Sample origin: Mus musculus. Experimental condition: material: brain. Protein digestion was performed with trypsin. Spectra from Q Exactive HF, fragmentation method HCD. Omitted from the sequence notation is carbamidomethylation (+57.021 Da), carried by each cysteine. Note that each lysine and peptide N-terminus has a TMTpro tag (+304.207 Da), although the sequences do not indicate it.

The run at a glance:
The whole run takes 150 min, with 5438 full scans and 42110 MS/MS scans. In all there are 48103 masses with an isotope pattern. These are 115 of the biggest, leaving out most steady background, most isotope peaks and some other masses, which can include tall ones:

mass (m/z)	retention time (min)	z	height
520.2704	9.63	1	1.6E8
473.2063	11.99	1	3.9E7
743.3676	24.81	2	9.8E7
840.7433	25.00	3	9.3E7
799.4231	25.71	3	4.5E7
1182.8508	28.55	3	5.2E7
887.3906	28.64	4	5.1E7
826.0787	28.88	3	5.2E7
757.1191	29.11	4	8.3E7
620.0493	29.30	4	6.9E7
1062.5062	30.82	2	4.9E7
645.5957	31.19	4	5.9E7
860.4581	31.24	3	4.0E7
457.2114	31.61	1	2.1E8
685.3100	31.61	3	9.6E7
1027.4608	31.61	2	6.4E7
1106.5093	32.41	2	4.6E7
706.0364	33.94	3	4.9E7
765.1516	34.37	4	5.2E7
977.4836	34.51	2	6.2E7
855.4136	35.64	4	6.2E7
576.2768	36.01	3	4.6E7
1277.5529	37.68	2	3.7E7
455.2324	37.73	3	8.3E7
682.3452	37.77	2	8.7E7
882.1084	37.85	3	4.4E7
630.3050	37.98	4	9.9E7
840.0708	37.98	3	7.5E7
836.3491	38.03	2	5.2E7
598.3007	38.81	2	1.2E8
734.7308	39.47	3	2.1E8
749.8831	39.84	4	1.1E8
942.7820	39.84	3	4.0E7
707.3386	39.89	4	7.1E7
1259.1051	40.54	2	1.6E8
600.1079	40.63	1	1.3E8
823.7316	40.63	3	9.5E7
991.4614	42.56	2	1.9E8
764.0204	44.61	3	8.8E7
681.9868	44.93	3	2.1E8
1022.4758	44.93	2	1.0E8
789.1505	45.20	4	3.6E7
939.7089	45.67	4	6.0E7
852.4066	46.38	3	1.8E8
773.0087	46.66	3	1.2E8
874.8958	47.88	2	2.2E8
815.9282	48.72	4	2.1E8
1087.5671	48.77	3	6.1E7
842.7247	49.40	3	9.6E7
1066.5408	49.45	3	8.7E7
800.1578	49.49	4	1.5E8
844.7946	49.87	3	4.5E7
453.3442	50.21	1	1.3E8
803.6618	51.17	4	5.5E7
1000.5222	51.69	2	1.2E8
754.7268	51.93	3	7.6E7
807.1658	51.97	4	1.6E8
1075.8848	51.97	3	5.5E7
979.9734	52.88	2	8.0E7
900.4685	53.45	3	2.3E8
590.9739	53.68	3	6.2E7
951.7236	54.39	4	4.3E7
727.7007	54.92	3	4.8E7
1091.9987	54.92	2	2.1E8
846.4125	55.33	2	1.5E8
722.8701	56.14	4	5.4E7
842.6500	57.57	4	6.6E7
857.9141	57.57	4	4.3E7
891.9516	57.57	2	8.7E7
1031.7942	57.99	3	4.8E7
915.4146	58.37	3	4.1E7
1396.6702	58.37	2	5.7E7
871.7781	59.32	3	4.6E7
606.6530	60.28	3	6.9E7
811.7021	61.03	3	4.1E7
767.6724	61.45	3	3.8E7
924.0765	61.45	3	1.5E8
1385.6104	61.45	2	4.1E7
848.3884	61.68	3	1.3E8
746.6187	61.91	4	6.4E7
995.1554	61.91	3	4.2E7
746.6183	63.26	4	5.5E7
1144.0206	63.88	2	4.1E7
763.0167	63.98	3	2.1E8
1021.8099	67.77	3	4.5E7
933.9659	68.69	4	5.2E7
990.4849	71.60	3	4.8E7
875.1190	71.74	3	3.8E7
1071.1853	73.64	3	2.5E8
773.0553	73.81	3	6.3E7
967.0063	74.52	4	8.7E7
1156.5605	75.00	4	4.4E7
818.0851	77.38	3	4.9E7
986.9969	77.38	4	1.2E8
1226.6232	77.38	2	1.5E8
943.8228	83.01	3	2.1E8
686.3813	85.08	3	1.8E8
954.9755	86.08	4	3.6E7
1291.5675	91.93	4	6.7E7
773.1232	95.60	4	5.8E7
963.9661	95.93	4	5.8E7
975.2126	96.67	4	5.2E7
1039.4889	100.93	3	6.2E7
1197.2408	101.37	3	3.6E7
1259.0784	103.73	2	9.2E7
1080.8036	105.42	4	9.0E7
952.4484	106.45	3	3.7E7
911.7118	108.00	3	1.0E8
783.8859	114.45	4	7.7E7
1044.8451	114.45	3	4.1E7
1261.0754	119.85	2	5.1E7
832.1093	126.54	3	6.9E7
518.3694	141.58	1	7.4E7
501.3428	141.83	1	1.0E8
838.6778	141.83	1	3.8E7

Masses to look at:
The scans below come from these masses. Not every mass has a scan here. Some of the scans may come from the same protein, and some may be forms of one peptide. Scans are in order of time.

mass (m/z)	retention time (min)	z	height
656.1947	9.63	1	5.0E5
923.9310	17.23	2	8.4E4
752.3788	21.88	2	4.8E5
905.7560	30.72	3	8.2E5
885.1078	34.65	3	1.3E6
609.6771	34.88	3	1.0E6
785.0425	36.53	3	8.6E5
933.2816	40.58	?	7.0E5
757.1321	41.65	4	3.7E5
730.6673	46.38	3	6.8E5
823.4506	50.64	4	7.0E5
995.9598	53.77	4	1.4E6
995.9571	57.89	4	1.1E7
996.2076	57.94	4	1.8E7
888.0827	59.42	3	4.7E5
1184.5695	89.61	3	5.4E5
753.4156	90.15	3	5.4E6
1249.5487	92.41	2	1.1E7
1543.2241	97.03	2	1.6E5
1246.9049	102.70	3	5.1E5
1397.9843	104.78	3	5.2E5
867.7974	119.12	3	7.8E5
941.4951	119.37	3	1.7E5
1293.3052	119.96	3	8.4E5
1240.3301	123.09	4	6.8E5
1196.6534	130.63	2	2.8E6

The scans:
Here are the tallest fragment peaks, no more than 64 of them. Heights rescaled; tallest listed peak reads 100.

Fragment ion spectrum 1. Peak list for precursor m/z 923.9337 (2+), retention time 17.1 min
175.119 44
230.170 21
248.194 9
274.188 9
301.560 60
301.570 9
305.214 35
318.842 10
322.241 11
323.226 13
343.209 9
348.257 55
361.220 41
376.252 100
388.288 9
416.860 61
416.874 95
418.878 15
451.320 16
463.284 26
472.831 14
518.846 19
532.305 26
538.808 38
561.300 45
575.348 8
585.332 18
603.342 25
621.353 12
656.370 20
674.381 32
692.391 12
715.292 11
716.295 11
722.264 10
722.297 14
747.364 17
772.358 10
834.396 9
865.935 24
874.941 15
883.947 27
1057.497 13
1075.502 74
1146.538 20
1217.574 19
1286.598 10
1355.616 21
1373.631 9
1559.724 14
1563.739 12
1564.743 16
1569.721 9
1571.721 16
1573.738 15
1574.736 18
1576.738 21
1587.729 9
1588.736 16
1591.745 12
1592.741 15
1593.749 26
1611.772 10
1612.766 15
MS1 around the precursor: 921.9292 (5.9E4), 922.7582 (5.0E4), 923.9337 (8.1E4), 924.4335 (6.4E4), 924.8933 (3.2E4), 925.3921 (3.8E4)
Candidate: ASS[+79.9663]AAPSGSGEAESVR
Confidence: confident, 99%
Assigned peaks: 175.119 -> y1, 274.188 -> y2, 305.214 -> intact tag, 343.209 -> y3-H2O, 348.257 -> a1, 361.220 -> y3, 376.252 -> b1, 463.284 -> b2, 532.305 -> b3-H3PO4, 561.300 -> y5, 603.342 -> b4-H3PO4, 674.381 -> b5-H3PO4, 747.364 -> y7, 772.358 -> b5, 834.396 -> y8, 874.941 -> parent-H3PO4^2, 1057.497 -> y11-H2O, 1075.502 -> y11, 1146.538 -> y12, 1217.574 -> y13, 1286.598 -> y14-H3PO4, 1373.631 -> y15-H3PO4

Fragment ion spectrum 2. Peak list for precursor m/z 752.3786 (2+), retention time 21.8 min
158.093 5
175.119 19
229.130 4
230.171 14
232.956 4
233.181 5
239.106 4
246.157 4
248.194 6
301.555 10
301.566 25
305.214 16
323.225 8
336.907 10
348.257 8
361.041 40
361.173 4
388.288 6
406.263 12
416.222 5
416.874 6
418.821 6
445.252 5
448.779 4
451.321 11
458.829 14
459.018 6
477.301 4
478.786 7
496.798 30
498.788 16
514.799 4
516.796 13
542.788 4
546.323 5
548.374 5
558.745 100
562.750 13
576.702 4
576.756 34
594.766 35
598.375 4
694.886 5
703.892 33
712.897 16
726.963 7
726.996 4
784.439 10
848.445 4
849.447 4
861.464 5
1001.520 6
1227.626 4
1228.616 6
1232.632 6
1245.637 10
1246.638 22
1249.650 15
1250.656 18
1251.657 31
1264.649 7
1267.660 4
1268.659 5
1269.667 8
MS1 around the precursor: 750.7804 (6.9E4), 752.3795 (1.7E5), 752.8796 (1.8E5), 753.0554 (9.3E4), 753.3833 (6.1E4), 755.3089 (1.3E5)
Candidate: TAS[+79.9663]TNSIAQAR
Confidence: likely, 75%
Next best: TAST[+79.9663]NSIAQAR (unlikely, 10%)
Assigned peaks, assuming the first: 158.093 -> y1-NH3, 175.119 -> y1, 229.130 -> y2-NH3, 246.157 -> y2, 305.214 -> intact tag, 406.263 -> b1, 445.252 -> y4, 477.301 -> b2, 546.323 -> b3-H3PO4, 848.445 -> b6-H3PO4, 849.447 -> b6-H3PO4 iso1

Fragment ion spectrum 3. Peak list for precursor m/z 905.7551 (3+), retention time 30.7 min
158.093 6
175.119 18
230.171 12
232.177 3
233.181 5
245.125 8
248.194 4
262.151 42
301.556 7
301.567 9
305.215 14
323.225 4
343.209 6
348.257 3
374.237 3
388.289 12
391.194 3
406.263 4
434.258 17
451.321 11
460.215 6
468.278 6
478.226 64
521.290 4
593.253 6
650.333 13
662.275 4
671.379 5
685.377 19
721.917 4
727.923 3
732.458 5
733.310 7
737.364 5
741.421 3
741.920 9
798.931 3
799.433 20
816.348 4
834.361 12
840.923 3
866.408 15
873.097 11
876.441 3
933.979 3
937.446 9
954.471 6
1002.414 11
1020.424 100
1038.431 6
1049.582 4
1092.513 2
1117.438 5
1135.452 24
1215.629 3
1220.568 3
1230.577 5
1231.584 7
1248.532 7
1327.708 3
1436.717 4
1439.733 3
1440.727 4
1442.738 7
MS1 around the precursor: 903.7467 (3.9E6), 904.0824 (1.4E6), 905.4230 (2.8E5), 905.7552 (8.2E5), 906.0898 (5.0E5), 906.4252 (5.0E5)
Candidate: ESESEAKLDGETAS[+79.9663]DSESR
Confidence: probable, 85%
Next best: ESESEAKLDGET[+79.9663]ASDSESR (unlikely, 10%)
Assigned peaks, assuming the first: 158.093 -> y1-NH3, 175.119 -> y1, 245.125 -> y2-NH3, 262.151 -> y2, 305.215 -> intact tag, 391.194 -> y3, 406.263 -> a1, 434.258 -> b1, 460.215 -> y4-H2O, 478.226 -> y4, 521.290 -> b2, 593.253 -> y5, 650.333 -> b3, 662.275 -> y6-H3PO4, 685.377 -> b7^2, 732.458 -> internal-AKLD, 733.310 -> y7-H3PO4, 737.364 -> b4, 741.920 -> b8^2, 799.433 -> b9^2, 834.361 -> y8-H3PO4, 840.923 -> y13-H3PO4^2, 866.408 -> b5, 873.097 -> parent-H3PO4^3, 876.441 -> y14-H3PO4^2, 933.979 -> b12-H2O^2, 937.446 -> b6, 1020.424 -> y10-H3PO4, 1092.513 -> y18-H3PO4^2, 1135.452 -> y11-H3PO4, 1248.532 -> y12-H3PO4

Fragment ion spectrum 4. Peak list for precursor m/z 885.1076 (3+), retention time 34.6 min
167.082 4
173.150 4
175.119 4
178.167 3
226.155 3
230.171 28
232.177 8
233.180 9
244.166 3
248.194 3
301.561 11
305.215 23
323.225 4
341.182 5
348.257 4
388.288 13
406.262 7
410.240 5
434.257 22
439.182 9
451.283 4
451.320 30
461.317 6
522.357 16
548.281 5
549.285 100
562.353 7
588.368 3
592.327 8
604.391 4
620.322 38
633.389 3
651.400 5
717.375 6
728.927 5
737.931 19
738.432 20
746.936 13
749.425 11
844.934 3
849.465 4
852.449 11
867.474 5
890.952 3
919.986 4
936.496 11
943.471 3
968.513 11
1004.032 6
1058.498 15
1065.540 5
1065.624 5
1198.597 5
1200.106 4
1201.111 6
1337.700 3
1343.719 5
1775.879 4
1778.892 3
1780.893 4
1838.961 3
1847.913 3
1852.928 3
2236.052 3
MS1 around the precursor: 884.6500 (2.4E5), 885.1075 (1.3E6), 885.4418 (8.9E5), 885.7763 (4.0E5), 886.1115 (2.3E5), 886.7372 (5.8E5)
Candidate: EDAPPEDKES[+79.9663]ESEAK
Confidence: confident, 99%
Assigned peaks: 305.215 -> intact tag, 406.262 -> a1, 434.257 -> b1, 439.182 -> internal-PPED, 451.320 -> y1, 522.357 -> y2, 549.285 -> b2, 562.353 -> internal-KE, 592.327 -> a3, 620.322 -> b3, 633.389 -> y3-H2O, 651.400 -> y3, 717.375 -> b4, 738.432 -> y4, 749.425 -> y8-H3PO4^2, 844.934 -> b10-H3PO4^2, 849.465 -> y5-H2O, 852.449 -> parent-H3PO4^3, 867.474 -> y5, 919.986 -> y11-H3PO4^2, 936.496 -> y6-H3PO4, 943.471 -> b6, 968.513 -> y12-H3PO4^2, 1004.032 -> y13-H3PO4^2, 1058.498 -> b7, 1065.540 -> y7-H3PO4, 1838.961 -> y11-H3PO4

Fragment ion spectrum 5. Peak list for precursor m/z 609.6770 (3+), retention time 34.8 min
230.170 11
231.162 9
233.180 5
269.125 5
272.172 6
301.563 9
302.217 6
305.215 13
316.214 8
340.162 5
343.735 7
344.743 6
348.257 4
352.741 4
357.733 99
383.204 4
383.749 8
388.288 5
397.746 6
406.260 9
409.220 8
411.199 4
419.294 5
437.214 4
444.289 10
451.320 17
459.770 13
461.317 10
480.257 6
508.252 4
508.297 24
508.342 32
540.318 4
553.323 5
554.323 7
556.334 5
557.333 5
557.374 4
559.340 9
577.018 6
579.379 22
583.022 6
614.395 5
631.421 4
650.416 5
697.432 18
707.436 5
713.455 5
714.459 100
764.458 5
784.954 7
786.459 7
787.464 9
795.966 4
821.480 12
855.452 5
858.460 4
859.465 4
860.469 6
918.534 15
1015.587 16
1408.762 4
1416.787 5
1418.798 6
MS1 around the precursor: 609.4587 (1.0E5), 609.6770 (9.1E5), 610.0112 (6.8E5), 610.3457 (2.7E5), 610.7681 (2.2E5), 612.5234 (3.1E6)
Candidate: RLGT[+79.9663]PPGGGAAGK
Confidence: confident, 99%
Assigned peaks: 231.162 -> b1^2, 269.125 -> internal-PGGG, 305.215 -> intact tag, 316.214 -> b3^2, 340.162 -> internal-PGGGA, 357.733 -> b4-H3PO4^2, 406.260 -> b5-H3PO4^2, 411.199 -> internal-PGGGAA, 437.214 -> internal-PPGGGA, 451.320 -> y1, 459.770 -> y8^2, 461.317 -> b1, 508.297 -> y9^2, 508.342 -> y2, 540.318 -> b9-H3PO4^2, 557.374 -> b2-NH3, 577.018 -> parent-H3PO4^3, 579.379 -> y3, 614.395 -> b3-NH3, 631.421 -> b3, 650.416 -> y4, 707.436 -> y5, 714.459 -> b4-H3PO4, 764.458 -> y6, 821.480 -> y7, 918.534 -> y8, 1015.587 -> y9

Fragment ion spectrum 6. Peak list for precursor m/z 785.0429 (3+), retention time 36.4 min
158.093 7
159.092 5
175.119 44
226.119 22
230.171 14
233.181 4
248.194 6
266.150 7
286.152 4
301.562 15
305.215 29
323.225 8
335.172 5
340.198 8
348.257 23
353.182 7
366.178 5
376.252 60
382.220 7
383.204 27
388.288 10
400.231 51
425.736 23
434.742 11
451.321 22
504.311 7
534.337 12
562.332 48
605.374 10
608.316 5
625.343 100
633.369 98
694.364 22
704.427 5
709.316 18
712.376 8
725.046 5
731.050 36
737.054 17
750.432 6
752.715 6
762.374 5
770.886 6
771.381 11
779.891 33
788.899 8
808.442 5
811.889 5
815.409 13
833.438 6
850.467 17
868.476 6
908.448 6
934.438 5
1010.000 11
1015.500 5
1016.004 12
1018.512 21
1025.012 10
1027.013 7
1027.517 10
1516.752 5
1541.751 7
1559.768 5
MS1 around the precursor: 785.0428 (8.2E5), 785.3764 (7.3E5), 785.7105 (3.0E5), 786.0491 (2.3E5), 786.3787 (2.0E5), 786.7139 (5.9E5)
Candidate: AWAPPASSM[+15.9949]ADRS[+79.9663]PQPQR
Confidence: possible, 55%
Next best: AWAPPAS[+79.9663]SM[+15.9949]ADRSPQPQR (unlikely, 25%); AWAPPASS[+79.9663]M[+15.9949]ADRSPQPQR (unlikely, 15%)
Assigned peaks, assuming the first: 158.093 -> y1-NH3, 159.092 -> imm W, 175.119 -> y1, 226.119 -> internal-PQ, 266.150 -> internal-APP, 286.152 -> y2-NH3, 305.215 -> intact tag, 348.257 -> a1, 353.182 -> internal-PPAS, 376.252 -> b1, 382.220 -> y3-H2O, 383.204 -> y3-NH3, 400.231 -> y3, 425.736 -> y7-H3PO4^2, 534.337 -> a2, 562.332 -> b2, 605.374 -> a3, 608.316 -> y5-NH3, 625.343 -> y5, 633.369 -> b3, 694.364 -> y6-H3PO4, 811.889 -> y15-H3PO4^2, 850.467 -> y7-H3PO4

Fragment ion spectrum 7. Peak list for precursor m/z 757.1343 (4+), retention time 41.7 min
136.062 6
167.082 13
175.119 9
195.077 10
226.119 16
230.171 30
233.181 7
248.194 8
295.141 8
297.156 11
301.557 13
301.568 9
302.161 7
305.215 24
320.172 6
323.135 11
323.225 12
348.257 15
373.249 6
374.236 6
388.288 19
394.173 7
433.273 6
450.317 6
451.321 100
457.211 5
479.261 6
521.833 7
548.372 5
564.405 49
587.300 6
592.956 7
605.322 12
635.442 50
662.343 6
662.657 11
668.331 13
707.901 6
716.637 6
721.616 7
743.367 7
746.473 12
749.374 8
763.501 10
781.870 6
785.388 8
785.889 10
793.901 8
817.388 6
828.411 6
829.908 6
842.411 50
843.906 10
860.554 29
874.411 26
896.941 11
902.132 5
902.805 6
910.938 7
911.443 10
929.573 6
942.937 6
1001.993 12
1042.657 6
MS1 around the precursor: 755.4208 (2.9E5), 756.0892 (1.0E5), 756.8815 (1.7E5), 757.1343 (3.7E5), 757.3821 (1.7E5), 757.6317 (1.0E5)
Candidate: GGGEGSM[+15.9949]ANRPNNANHLS[+79.9663]PQALK with an M+1 precursor
Confidence: confident, 99%
Assigned peaks: 226.119 -> internal-PQ, 297.156 -> internal-PQA, 305.215 -> intact tag, 451.321 -> y1, 521.833 -> y7-H3PO4^2, 564.405 -> y2, 605.322 -> b4, 635.442 -> y3, 662.343 -> b5, 746.473 -> y4-NH3, 749.374 -> b6, 763.501 -> y4, 781.870 -> b13^2, 817.388 -> b14^2, 860.554 -> y5, 874.411 -> b15^2, 929.573 -> y6-H3PO4, 942.937 -> b16^2, 1042.657 -> y7-H3PO4

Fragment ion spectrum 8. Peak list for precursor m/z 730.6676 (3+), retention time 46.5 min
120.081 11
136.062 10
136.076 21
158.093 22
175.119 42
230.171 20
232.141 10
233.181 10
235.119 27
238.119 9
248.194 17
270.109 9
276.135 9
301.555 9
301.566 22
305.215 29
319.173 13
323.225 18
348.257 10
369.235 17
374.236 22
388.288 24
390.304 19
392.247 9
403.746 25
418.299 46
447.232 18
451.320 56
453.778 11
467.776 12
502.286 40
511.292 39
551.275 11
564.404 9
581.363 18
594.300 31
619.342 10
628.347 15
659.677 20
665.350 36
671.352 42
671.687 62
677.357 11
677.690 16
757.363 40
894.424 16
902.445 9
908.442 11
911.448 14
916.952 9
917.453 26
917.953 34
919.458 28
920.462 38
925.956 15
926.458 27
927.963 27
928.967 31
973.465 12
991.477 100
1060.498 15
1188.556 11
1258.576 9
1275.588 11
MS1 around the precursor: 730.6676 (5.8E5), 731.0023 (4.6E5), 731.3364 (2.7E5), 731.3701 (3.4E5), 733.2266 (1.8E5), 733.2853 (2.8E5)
Candidate: IYRS[+79.9663]QS[+79.9663]PHYFQSGR
Confidence: confident, 99%
Assigned peaks: 120.081 -> imm F, 136.076 -> imm Y, 158.093 -> y1-NH3, 175.119 -> y1, 232.141 -> y2, 305.215 -> intact tag, 319.173 -> y3, 369.235 -> b3^2, 390.304 -> a1, 403.746 -> b4-H3PO4^2, 418.299 -> b1, 447.232 -> y4, 467.776 -> b5-H3PO4^2, 551.275 -> b6-H3PO4^2, 581.363 -> b2, 594.300 -> y5, 757.363 -> y6, 894.424 -> y7, 973.465 -> y8-H2O, 991.477 -> y8, 1060.498 -> y9-H3PO4, 1188.556 -> y10-H3PO4

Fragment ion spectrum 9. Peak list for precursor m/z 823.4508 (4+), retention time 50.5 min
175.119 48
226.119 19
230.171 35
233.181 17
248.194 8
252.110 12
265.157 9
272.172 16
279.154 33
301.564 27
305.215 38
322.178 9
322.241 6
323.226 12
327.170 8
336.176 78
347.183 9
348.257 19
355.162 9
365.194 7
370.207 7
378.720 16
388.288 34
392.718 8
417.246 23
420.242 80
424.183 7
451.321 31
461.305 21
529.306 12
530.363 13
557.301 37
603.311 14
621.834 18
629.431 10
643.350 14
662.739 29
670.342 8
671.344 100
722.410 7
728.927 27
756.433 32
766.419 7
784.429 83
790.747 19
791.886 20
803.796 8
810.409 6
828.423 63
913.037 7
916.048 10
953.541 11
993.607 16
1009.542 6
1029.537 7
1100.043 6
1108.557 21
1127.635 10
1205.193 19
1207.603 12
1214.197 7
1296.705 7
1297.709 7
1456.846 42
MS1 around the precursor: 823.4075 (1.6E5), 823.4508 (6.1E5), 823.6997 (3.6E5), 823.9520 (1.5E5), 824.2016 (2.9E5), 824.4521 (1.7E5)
Candidate: DHNIPQES[+79.9663]PKPVKPQGELER
Confidence: confident, 99%
Assigned peaks: 175.119 -> y1, 226.119 -> internal-PQ, 252.110 -> internal-HN, 279.154 -> b2^2, 305.215 -> intact tag, 327.170 -> b3-H2O^2, 336.176 -> b3^2, 355.162 -> internal-PQE, 365.194 -> internal-HNI, 392.718 -> b4^2, 417.246 -> y3, 420.242 -> b1, 529.306 -> a2, 530.363 -> internal-PK, 557.301 -> b2, 603.311 -> y5, 629.431 -> internal-KPV, 643.350 -> a3, 662.739 -> y12^3, 671.344 -> b3, 728.927 -> y10^2, 756.433 -> a4, 766.419 -> b4-H2O, 784.429 -> b4, 810.409 -> y7-H2O, 828.423 -> y7, 993.607 -> y12^2, 1009.542 -> b6, 1205.193 -> y16-H3PO4^2, 1207.603 -> b8-H3PO4, 1456.846 -> y10

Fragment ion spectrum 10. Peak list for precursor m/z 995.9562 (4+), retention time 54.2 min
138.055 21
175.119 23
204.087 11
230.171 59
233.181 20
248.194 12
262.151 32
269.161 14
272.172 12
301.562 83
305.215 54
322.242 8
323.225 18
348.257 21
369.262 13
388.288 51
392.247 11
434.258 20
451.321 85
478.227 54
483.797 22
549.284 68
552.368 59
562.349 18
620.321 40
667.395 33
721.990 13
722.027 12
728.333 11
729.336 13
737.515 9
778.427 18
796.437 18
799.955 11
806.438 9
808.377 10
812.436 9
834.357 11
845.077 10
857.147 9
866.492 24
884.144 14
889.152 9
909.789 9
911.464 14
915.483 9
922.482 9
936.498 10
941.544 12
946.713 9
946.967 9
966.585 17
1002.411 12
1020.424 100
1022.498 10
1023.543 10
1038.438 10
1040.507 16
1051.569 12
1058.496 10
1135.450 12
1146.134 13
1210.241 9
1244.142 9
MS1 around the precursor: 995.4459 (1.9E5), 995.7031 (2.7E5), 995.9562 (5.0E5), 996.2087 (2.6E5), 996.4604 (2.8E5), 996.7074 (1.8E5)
Candidate: EDAPPEDKESES[+79.9663]EAKLDGETAS[+79.9663]DSESR
Confidence: unlikely, 25%
Next best: EDAPPEDKESES[+79.9663]EAKLDGET[+79.9663]ASDSESR (unlikely, 25%); EDAPPEDKES[+79.9663]ESEAKLDGETAS[+79.9663]DSESR (unlikely, 20%); EDAPPEDKES[+79.9663]ESEAKLDGET[+79.9663]ASDSESR (unlikely, 20%)
Assigned peaks, assuming the first: 175.119 -> y1, 262.151 -> y2, 305.215 -> intact tag, 434.258 -> b1, 478.227 -> y4, 549.284 -> b2, 620.321 -> b3, 778.427 -> internal-KESE, 834.357 -> y8-H3PO4, 1020.424 -> y10-H3PO4, 1058.496 -> b7, 1135.450 -> y11-H3PO4

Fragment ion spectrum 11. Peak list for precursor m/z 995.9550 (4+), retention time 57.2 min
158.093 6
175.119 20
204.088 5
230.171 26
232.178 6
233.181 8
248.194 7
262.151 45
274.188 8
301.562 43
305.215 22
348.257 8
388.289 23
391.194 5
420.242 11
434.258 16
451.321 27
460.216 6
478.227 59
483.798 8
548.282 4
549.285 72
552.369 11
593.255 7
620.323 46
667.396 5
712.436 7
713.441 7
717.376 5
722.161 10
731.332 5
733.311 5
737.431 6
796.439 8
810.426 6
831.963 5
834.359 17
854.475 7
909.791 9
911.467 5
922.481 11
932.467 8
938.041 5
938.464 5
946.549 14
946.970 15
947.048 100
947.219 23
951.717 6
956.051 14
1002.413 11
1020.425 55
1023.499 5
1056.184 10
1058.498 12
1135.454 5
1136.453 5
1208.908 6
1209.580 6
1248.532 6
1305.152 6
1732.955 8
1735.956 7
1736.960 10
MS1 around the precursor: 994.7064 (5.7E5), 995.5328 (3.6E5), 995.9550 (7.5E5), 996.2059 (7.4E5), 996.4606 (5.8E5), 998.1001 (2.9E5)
Compared with scan 3, this peptide measures about 1265.55 Da heavier. The peaks in common include scan 3's b1, y1, y2, y3, y4 and y5.
Candidate: EDAPPEDKESES[+79.9663]EAKLDGETAS[+79.9663]DSESR
Confidence: possible, 50%
Next best: EDAPPEDKES[+79.9663]ESEAKLDGETAS[+79.9663]DSESR (unlikely, 35%); EDAPPEDKESES[+79.9663]EAKLDGET[+79.9663]ASDSESR (unlikely, 10%); EDAPPEDKES[+79.9663]ESEAKLDGET[+79.9663]ASDSESR (unlikely, 5%)
Assigned peaks, assuming the first: 158.093 -> y1-NH3, 175.119 -> y1, 262.151 -> y2, 305.215 -> intact tag, 391.194 -> y3, 434.258 -> b1, 460.216 -> y4-H2O, 478.227 -> y4, 549.285 -> b2, 593.255 -> y5, 620.323 -> b3, 717.376 -> b4, 733.311 -> y7-H3PO4, 810.426 -> b9^2, 834.359 -> y8-H3PO4, 1020.425 -> y10-H3PO4, 1058.498 -> b7, 1135.454 -> y11-H3PO4, 1136.453 -> y11-H3PO4 iso1, 1248.532 -> y12-H3PO4

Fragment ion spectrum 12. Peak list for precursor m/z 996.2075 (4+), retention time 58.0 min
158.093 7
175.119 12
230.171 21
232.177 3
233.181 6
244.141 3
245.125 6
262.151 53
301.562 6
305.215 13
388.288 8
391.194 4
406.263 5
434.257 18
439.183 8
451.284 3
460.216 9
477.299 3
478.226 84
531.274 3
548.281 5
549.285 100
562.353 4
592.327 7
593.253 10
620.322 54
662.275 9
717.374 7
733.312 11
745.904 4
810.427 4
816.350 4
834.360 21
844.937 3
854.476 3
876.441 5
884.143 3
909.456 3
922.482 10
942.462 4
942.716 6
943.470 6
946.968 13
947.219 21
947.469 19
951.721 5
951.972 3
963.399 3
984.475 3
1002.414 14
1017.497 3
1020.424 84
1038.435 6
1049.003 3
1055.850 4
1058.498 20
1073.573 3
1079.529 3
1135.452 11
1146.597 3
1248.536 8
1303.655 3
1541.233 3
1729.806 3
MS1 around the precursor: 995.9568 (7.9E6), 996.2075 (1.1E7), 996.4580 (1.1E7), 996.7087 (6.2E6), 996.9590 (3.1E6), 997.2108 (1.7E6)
Candidate: EDAPPEDKES[+79.9663]ESEAKLDGETAS[+79.9663]DSESR with an M+1 precursor
Confidence: probable, 95%
Assigned peaks: 158.093 -> y1-NH3, 175.119 -> y1, 244.141 -> y2-H2O, 245.125 -> y2-NH3, 262.151 -> y2, 305.215 -> intact tag, 391.194 -> y3, 406.263 -> a1, 434.257 -> b1, 439.183 -> internal-PPED, 460.216 -> y4-H2O, 478.226 -> y4, 531.274 -> b2-H2O, 549.285 -> b2, 562.353 -> internal-KE, 592.327 -> a3, 593.253 -> y5, 620.322 -> b3, 662.275 -> y6-H3PO4, 717.374 -> b4, 733.312 -> y7-H3PO4, 745.904 -> b8^2, 810.427 -> b9^2, 834.360 -> y8-H3PO4, 844.937 -> b10-H3PO4^2, 876.441 -> y14-H3PO4^2, 909.456 -> b11-H3PO4^2, 943.470 -> b6, 963.399 -> y9-H3PO4, 984.475 -> y16-H3PO4^2, 1017.497 -> b13-H3PO4^2, 1020.424 -> y10-H3PO4, 1049.003 -> y17-H3PO4^2, 1058.498 -> b7, 1135.452 -> y11-H3PO4, 1248.536 -> y12-H3PO4

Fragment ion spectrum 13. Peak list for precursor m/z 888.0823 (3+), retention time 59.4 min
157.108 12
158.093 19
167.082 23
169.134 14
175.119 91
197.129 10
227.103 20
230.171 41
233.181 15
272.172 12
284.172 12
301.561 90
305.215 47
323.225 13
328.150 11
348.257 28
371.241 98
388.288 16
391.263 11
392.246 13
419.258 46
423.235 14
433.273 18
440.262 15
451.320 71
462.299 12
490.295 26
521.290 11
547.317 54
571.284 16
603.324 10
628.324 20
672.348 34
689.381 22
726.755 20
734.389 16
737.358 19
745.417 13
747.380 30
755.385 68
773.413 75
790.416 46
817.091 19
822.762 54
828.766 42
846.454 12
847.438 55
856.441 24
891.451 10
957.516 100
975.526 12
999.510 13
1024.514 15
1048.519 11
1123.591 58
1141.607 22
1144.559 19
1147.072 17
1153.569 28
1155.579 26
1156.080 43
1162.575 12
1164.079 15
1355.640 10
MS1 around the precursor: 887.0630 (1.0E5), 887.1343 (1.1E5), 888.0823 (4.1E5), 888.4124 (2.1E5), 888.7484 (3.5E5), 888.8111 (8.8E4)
Candidate: NAGPEPETSRPS[+79.9663]PLGSYS[+79.9663]PVR
Confidence: likely, 75%
Next best: NAGPEPETS[+79.9663]RPSPLGSYS[+79.9663]PVR (unlikely, 15%); NAGPEPET[+79.9663]SRPSPLGSYS[+79.9663]PVR (unlikely, 5%)
Assigned peaks, assuming the first: 157.108 -> y1-H2O, 158.093 -> y1-NH3, 175.119 -> y1, 305.215 -> intact tag, 328.150 -> internal-PET, 371.241 -> y3, 391.263 -> a1, 419.258 -> b1, 440.262 -> y4-H3PO4, 462.299 -> a2, 490.295 -> b2, 547.317 -> b3, 571.284 -> internal-PETSR, 603.324 -> y5-H3PO4, 672.348 -> b10^2, 745.417 -> a5, 747.380 -> y7-H3PO4, 755.385 -> b12-H3PO4^2, 773.413 -> b5, 957.516 -> y9-H3PO4, 999.510 -> b7

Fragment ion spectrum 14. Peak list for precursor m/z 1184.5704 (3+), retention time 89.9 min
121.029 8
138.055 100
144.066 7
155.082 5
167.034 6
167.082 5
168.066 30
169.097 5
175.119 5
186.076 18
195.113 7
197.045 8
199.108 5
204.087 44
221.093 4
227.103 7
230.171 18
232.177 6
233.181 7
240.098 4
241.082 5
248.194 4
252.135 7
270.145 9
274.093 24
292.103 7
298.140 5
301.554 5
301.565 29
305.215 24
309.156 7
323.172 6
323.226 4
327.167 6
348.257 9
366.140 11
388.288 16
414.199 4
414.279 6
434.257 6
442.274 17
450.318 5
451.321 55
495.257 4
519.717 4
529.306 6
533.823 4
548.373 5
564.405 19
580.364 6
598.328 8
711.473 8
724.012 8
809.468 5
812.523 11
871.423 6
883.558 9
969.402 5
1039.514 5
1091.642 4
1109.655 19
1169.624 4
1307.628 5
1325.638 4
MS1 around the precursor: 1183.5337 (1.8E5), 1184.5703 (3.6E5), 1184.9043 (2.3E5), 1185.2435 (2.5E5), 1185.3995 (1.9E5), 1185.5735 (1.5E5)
Candidate: HSS[+79.9663]TGDSVGGATPATGSVSGESEPEATFLK
Confidence: possible, 40%
Next best: HSST[+79.9663]GDSVGGATPATGSVSGESEPEATFLK (unlikely, 15%); HSSTGDSVGGATPATGSVSGES[+79.9663]EPEATFLK (unlikely, 10%); HSSTGDSVGGAT[+79.9663]PATGSVSGESEPEATFLK (unlikely, 5%)
Assigned peaks, assuming the first: 252.135 -> internal-ATP-H2O, 270.145 -> internal-ATP, 298.140 -> internal-PEA, 305.215 -> intact tag, 327.167 -> internal-GATP, 414.199 -> internal-PATGS, 414.279 -> a1, 442.274 -> b1, 451.321 -> y1, 519.717 -> b7-H2O^2, 529.306 -> b2, 564.405 -> y2, 598.328 -> b3-H3PO4, 711.473 -> y3, 812.523 -> y4, 871.423 -> b6-H3PO4, 883.558 -> y5, 969.402 -> b6, 1091.642 -> y7-H2O, 1109.655 -> y7

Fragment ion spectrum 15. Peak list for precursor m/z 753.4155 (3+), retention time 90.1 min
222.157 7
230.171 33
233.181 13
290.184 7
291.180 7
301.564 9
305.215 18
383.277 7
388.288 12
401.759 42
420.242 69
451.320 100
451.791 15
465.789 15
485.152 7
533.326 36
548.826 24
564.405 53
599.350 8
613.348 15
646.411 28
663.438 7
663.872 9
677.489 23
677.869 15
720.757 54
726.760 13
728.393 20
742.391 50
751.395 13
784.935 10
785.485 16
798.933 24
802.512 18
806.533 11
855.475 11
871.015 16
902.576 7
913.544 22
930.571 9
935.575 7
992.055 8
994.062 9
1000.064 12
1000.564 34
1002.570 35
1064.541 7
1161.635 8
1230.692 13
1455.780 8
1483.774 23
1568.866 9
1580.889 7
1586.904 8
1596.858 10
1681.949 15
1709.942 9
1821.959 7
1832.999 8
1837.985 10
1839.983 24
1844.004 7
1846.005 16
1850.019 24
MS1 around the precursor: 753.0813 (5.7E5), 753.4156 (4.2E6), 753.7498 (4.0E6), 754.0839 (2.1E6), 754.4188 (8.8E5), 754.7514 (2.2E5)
Candidate: DIIRQPS[+79.9663]EEEIIK
Confidence: confident, 99%
Assigned peaks: 305.215 -> intact tag, 383.277 -> internal-IIR, 401.759 -> b4^2, 420.242 -> b1, 451.320 -> y1, 465.789 -> b5^2, 533.326 -> b2, 548.826 -> b7-H3PO4^2, 564.405 -> y2, 613.348 -> b8-H3PO4^2, 646.411 -> b3, 677.489 -> y3, 677.869 -> b9-H3PO4^2, 720.757 -> parent-H3PO4^3, 742.391 -> b10-H3PO4^2, 785.485 -> b4-NH3, 798.933 -> b11-H3PO4^2, 802.512 -> b4, 806.533 -> y4, 855.475 -> b12-H3PO4^2, 871.015 -> y12-H3PO4^2, 902.576 -> a5, 913.544 -> b5-NH3, 930.571 -> b5, 935.575 -> y5, 1230.692 -> y8-H3PO4, 1483.774 -> b10-H3PO4, 1596.858 -> b11-H3PO4, 1709.942 -> b12-H3PO4, 1821.959 -> y12-NH3

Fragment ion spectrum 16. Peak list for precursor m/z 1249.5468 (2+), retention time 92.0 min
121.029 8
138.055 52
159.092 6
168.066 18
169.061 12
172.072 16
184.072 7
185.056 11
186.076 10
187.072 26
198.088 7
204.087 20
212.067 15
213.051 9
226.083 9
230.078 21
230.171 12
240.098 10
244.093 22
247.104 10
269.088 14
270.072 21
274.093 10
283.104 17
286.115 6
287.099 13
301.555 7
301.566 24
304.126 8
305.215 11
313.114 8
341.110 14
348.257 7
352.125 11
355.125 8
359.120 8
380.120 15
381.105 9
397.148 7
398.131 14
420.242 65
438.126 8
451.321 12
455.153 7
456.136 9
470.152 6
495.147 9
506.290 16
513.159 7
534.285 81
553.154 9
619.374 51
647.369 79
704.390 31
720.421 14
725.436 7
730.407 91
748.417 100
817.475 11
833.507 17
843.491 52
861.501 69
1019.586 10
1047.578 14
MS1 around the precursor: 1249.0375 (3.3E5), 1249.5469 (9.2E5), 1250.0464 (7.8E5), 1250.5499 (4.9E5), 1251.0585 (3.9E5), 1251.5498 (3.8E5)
Candidate: DNLTLWTSDQQDDDGGEGNN
Confidence: probable, 90%
Assigned peaks: 159.092 -> imm W, 169.061 -> internal-GE-H2O, 172.072 -> internal-GN, 187.072 -> internal-GE, 230.078 -> y2-NH3, 244.093 -> internal-DQ, 247.104 -> y2, 286.115 -> y3-H2O, 287.099 -> y3-NH3, 304.126 -> y3, 305.215 -> intact tag, 359.120 -> internal-QDD, 420.242 -> b1, 506.290 -> a2, 534.285 -> b2, 619.374 -> a3, 647.369 -> b3, 720.421 -> a4, 730.407 -> b4-H2O, 748.417 -> b4, 833.507 -> a5, 843.491 -> b5-H2O, 861.501 -> b5, 1019.586 -> a6, 1047.578 -> b6

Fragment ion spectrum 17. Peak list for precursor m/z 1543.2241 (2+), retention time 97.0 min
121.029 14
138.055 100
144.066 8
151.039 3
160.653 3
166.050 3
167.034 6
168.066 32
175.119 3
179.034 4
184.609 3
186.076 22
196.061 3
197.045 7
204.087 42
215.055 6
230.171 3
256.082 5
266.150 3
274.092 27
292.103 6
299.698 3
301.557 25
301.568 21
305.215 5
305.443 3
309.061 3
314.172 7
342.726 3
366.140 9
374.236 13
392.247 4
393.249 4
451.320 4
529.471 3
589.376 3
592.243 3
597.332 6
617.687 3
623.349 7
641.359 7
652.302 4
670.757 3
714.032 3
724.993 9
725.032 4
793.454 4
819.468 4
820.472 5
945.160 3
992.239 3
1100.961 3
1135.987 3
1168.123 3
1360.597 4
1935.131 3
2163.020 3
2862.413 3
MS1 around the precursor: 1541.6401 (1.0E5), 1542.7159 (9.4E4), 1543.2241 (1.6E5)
Candidate: no confident match

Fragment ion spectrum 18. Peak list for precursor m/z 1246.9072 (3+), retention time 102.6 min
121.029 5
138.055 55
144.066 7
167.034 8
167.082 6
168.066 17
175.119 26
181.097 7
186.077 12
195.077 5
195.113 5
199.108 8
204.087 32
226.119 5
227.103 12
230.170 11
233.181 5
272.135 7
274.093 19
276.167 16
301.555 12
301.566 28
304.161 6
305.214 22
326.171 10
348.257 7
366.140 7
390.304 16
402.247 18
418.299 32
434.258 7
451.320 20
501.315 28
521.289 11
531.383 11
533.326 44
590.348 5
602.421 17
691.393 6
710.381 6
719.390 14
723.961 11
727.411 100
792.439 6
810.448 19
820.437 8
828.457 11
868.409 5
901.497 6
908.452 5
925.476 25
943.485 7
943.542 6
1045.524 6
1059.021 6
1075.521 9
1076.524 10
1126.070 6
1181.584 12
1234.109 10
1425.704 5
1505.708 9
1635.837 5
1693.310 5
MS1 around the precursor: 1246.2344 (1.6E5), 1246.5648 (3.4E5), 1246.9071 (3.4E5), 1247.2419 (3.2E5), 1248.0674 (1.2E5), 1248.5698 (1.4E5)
Candidate: LDGETAS[+79.9663]DSESRAETAPLPTSVDDT[+79.9663]PEVLNR with an M+2 precursor
Confidence: unlikely, 20%
Next best: LDGETAS[+79.9663]DSESRAETAPLPTS[+79.9663]VDDTPEVLNR with an M+2 precursor (unlikely, 10%); LDGETASDS[+79.9663]ESRAETAPLPTSVDDT[+79.9663]PEVLNR with an M+2 precursor (unlikely, 10%); LDGETAS[+79.9663]DSES[+79.9663]RAETAPLPTSVDDTPEVLNR with an M+2 precursor (unlikely, 5%)
Assigned peaks, assuming the first: 175.119 -> y1, 181.097 -> internal-PT-H2O, 199.108 -> internal-PT, 227.103 -> internal-PE, 272.135 -> y2-NH3, 305.214 -> intact tag, 326.171 -> internal-PEV, 390.304 -> a1, 402.247 -> y3, 418.299 -> b1, 501.315 -> y4, 533.326 -> b2, 590.348 -> b3, 691.393 -> a4, 710.381 -> y6-NH3, 719.390 -> b4, 727.411 -> y6, 792.439 -> a5, 810.448 -> y7-H3PO4, 820.437 -> b5, 925.476 -> y8-H3PO4, 1059.021 -> b18-H3PO4^2, 1075.521 -> b8-H3PO4, 1076.524 -> b8-H3PO4 iso1

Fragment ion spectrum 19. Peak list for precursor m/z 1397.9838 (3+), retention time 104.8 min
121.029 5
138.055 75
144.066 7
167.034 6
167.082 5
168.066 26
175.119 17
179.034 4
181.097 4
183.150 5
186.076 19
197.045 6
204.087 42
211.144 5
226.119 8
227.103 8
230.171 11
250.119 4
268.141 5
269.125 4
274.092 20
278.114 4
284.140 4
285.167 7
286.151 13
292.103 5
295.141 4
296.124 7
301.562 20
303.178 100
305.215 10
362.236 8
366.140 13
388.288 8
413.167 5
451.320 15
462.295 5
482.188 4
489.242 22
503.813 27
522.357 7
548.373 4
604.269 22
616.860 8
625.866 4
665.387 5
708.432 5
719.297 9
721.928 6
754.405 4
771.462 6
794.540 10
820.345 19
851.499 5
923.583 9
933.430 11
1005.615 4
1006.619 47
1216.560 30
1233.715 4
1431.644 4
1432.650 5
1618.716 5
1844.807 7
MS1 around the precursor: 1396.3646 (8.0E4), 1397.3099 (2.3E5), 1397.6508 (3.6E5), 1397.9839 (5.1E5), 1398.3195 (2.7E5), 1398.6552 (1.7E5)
Candidate: GKET[+79.9663]PEPLVEEGPQS[+79.9663]PEGESQPWLTDDADQR with an M+2 precursor
Confidence: probable, 90%
Next best: GKET[+79.9663]PEPLVEEGPQSPEGES[+79.9663]QPWLTDDADQR with an M+2 precursor (unlikely, 5%)
Assigned peaks, assuming the first: 175.119 -> y1, 183.150 -> internal-PL-CO, 211.144 -> internal-PL, 226.119 -> internal-PQ, 227.103 -> internal-PE, 284.140 -> internal-PW, 285.167 -> y2-H2O, 286.151 -> y2-NH3, 303.178 -> y2, 305.215 -> intact tag, 362.236 -> b1, 413.167 -> internal-EEGP, 462.295 -> b3^2, 489.242 -> y4, 503.813 -> b4-H3PO4^2, 604.269 -> y5, 616.860 -> b6-H3PO4^2, 665.387 -> b7-H3PO4^2, 719.297 -> y6, 721.928 -> b8-H3PO4^2, 771.462 -> b9-H3PO4^2, 794.540 -> b2, 820.345 -> y7, 923.583 -> b3, 933.430 -> y8, 1006.619 -> b4-H3PO4, 1216.560 -> y10, 1431.644 -> y12, 1432.650 -> y12 iso1

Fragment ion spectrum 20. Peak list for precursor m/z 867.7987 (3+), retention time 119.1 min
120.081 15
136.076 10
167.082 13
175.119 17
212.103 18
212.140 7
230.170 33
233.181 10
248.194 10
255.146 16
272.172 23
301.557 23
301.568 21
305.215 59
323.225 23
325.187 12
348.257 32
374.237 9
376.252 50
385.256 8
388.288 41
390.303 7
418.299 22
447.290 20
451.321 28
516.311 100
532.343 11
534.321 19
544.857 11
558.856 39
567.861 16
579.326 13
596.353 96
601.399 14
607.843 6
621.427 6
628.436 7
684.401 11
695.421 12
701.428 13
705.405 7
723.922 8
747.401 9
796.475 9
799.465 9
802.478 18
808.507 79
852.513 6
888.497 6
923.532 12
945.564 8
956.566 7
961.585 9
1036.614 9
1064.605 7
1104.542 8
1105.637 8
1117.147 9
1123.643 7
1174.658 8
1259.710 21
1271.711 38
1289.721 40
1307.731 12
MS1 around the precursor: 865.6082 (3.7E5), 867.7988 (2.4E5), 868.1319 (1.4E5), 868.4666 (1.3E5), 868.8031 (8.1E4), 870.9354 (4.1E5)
Candidate: AAS[+79.9663]PAKPS[+79.9663]SLDLVPNLPR
Confidence: likely, 65%
Next best: AAS[+79.9663]PAKPSS[+79.9663]LDLVPNLPR (unlikely, 35%)
Assigned peaks, assuming the first: 175.119 -> y1, 212.103 -> internal-PN, 255.146 -> y2-NH3, 272.172 -> y2, 305.215 -> intact tag, 325.187 -> internal-PNL, 348.257 -> a1, 376.252 -> b1, 385.256 -> y3, 447.290 -> b2, 516.311 -> b3-H3PO4, 558.856 -> b6-H3PO4^2, 579.326 -> y5-NH3, 596.353 -> y5, 601.399 -> internal-PAK, 607.843 -> b6^2, 684.401 -> b5-H3PO4, 695.421 -> y6, 808.507 -> y7, 923.532 -> y8, 945.564 -> y15-H3PO4^2, 1036.614 -> y9, 1105.637 -> y10-H2O, 1123.643 -> y10, 1289.721 -> y12-H3PO4

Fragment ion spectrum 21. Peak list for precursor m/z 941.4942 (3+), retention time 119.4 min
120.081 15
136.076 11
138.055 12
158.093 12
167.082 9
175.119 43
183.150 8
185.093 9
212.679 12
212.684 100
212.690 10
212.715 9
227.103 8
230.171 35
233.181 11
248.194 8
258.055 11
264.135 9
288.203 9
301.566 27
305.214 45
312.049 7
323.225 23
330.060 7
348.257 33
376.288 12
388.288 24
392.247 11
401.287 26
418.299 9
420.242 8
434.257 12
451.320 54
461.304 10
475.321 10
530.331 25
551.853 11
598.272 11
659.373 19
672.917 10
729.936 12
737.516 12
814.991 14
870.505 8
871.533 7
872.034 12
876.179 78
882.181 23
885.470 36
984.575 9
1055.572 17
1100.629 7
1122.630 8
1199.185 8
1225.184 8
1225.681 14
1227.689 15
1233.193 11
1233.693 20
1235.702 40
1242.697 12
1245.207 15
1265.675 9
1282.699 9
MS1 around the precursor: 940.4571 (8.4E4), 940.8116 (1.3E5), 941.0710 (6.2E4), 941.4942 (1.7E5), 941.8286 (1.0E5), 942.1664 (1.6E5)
Candidate: KAS[+79.9663]S[+79.9663]RLENLGIPEEELLR
Confidence: confident, 99%
Assigned peaks: 158.093 -> y1-NH3, 175.119 -> y1, 288.203 -> y2, 305.214 -> intact tag, 401.287 -> y3, 530.331 -> y4, 659.373 -> y5, 737.516 -> b1, 885.470 -> y7, 1055.572 -> y9, 1265.675 -> y11-NH3, 1282.699 -> y11

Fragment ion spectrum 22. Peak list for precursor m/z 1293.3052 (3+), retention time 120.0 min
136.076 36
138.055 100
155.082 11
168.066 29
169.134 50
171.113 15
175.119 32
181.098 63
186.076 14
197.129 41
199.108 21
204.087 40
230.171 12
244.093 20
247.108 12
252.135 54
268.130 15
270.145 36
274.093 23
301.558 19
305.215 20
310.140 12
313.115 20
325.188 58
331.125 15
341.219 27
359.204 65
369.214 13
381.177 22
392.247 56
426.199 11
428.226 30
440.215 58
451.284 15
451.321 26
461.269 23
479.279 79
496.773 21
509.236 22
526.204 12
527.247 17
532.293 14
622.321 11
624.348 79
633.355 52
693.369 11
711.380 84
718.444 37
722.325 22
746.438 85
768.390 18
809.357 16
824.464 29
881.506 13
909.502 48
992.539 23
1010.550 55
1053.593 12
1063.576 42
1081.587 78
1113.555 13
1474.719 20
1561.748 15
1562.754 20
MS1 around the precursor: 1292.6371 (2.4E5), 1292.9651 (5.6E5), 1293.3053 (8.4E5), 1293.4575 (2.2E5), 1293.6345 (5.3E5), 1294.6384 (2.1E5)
Candidate: SSPGLYTAPVQDSLQPTAVSPTYSSDISPVS[+79.9663]PSR with an M+2 precursor
Confidence: probable, 85%
Assigned peaks: 136.076 -> imm Y, 155.082 -> internal-PG, 169.134 -> internal-PV-CO, 171.113 -> internal-GL, 175.119 -> y1, 181.098 -> internal-PT-H2O, 197.129 -> internal-PV, 199.108 -> internal-PT, 244.093 -> internal-QD, 252.135 -> internal-TAP-H2O, 270.145 -> internal-TAP, 305.215 -> intact tag, 313.115 -> internal-QDS-H2O, 325.188 -> internal-PVQ, 331.125 -> internal-QDS, 359.204 -> y3, 369.214 -> internal-TAPV, 392.247 -> b1, 428.226 -> y4-H3PO4, 440.215 -> internal-PVQD, 451.284 -> a2, 461.269 -> b2-H2O, 479.279 -> b2, 526.204 -> y4, 527.247 -> internal-PVQDS, 624.348 -> y6-H3PO4, 633.355 -> b4, 711.380 -> y7-H3PO4, 718.444 -> a5, 722.325 -> y6, 746.438 -> b5, 809.357 -> y7, 824.464 -> y8-H3PO4, 881.506 -> a6, 909.502 -> b6, 992.539 -> b7-H2O, 1010.550 -> b7, 1053.593 -> a8, 1063.576 -> b8-H2O, 1081.587 -> b8, 1113.555 -> y11-H3PO4, 1474.719 -> y14-H3PO4, 1561.748 -> y15-H3PO4, 1562.754 -> y15-H3PO4 iso1

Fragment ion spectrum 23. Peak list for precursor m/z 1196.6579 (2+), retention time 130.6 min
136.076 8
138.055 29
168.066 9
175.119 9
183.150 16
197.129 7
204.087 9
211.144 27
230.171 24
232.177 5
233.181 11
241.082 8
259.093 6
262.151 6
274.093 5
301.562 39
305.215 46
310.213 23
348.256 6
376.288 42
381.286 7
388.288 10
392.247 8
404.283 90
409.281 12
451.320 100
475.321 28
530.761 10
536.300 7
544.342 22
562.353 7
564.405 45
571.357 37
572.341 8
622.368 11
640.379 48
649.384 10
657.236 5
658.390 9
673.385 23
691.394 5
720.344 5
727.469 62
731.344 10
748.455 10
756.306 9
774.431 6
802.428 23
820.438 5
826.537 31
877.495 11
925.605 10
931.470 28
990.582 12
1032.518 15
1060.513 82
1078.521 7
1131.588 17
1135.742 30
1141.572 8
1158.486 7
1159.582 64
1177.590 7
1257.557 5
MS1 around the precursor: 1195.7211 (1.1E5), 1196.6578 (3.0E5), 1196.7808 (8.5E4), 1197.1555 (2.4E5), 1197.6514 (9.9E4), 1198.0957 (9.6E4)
Candidate: VAS[+79.9663]EEEEVPLVVYLK
Confidence: probable, 90%
Assigned peaks: 136.076 -> imm Y, 183.150 -> internal-PL-CO, 197.129 -> internal-VP, 211.144 -> internal-PL, 241.082 -> internal-EE-H2O, 259.093 -> internal-EE, 305.215 -> intact tag, 310.213 -> internal-VPL, 376.288 -> a1, 404.283 -> b1, 409.281 -> internal-VPLV, 451.320 -> y1, 475.321 -> b2, 544.342 -> b3-H3PO4, 564.405 -> y2, 572.341 -> internal-PLVVY, 673.385 -> b4-H3PO4, 727.469 -> y3, 802.428 -> b5-H3PO4, 826.537 -> y4, 925.605 -> y5, 931.470 -> b6-H3PO4, 1060.513 -> b7-H3PO4, 1135.742 -> y7, 1158.486 -> b7, 1159.582 -> b8-H3PO4, 1257.557 -> b8

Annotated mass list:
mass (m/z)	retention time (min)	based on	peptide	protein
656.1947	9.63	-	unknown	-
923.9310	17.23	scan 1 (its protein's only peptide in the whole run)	ASS[+79.9663]AAPSGSGEAESVR	Pank2 (rests on one peptide)
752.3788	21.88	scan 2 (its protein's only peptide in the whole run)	TAS[+79.9663]TNSIAQAR (site uncertain)	Gng12 (rests on one peptide)
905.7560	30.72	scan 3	ESESEAKLDGETAS[+79.9663]DSESR (site uncertain)	Cds2
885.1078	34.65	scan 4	EDAPPEDKES[+79.9663]ESEAK	Cds2
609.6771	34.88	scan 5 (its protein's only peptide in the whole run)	RLGT[+79.9663]PPGGGAAGK	Hcn1 (rests on one peptide)
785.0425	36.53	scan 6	AWAPPASSM[+15.9949]ADRS[+79.9663]PQPQR (site uncertain)	Synpo
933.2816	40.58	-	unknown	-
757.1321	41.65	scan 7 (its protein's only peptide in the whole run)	GGGEGSM[+15.9949]ANRPNNANHLS[+79.9663]PQALK with an M+1 precursor	Rusc2 (rests on one peptide)
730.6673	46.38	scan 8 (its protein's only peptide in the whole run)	IYRS[+79.9663]QS[+79.9663]PHYFQSGR	Gpatch8 (rests on one peptide)
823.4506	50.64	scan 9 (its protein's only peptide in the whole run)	DHNIPQES[+79.9663]PKPVKPQGELER	Myh10 (rests on one peptide)
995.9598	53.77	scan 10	EDAPPEDKESES[+79.9663]EAKLDGETAS[+79.9663]DSESR (site uncertain)	Cds2
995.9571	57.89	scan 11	EDAPPEDKESES[+79.9663]EAKLDGETAS[+79.9663]DSESR (site uncertain)	Cds2
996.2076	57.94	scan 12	EDAPPEDKES[+79.9663]ESEAKLDGETAS[+79.9663]DSESR with an M+1 precursor	Cds2
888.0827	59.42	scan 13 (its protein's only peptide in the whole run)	NAGPEPETSRPS[+79.9663]PLGSYS[+79.9663]PVR (site uncertain)	Rusc2 (rests on one peptide)
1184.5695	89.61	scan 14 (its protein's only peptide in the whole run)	HSS[+79.9663]TGDSVGGATPATGSVSGESEPEATFLK (only a guess)	Cracd, if the peptide is right (rests on one peptide)
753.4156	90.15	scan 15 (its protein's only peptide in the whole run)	DIIRQPS[+79.9663]EEEIIK	Pea15 (rests on one peptide)
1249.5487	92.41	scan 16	DNLTLWTSDQQDDDGGEGNN	Ywhag
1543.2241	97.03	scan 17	unknown	-
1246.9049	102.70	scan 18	LDGETAS[+79.9663]DSESRAETAPLPTSVDDT[+79.9663]PEVLNR with an M+2 precursor (only a guess)	Cds2, if the peptide is right
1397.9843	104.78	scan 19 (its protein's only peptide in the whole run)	GKET[+79.9663]PEPLVEEGPQS[+79.9663]PEGESQPWLTDDADQR with an M+2 precursor (site uncertain)	Cracd (rests on one peptide)
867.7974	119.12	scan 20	AAS[+79.9663]PAKPS[+79.9663]SLDLVPNLPR (site uncertain)	Synpo
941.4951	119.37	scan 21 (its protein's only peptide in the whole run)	KAS[+79.9663]S[+79.9663]RLENLGIPEEELLR	Dr1 (rests on one peptide)
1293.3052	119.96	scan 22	SSPGLYTAPVQDSLQPTAVSPTYSSDISPVS[+79.9663]PSR with an M+2 precursor	Synpo
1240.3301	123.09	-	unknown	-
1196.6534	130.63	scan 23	VAS[+79.9663]EEEEVPLVVYLK	Synpo

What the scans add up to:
- Scans 3, 4, 10, 11 and 12: 3 peptides of Phosphatidate cytidylyltransferase 2 (Cds2, Q99L43). These scans cover residues 11-37 of its 444 residues. Scan 18 may belong here too.
- Scans 6, 20, 22 and 23: 4 peptides of Synaptopodin (Synpo, Q8CC35). These scans cover residues 256-270, 500-517, 831-848 and 863-896 of its 929 residues.
- Scans 7 and 13: 2 peptides of AP-4 complex accessory subunit RUSC2 (Rusc2, Q80U22). These scans cover residues 759-779 and 868-890 of its 1514 residues.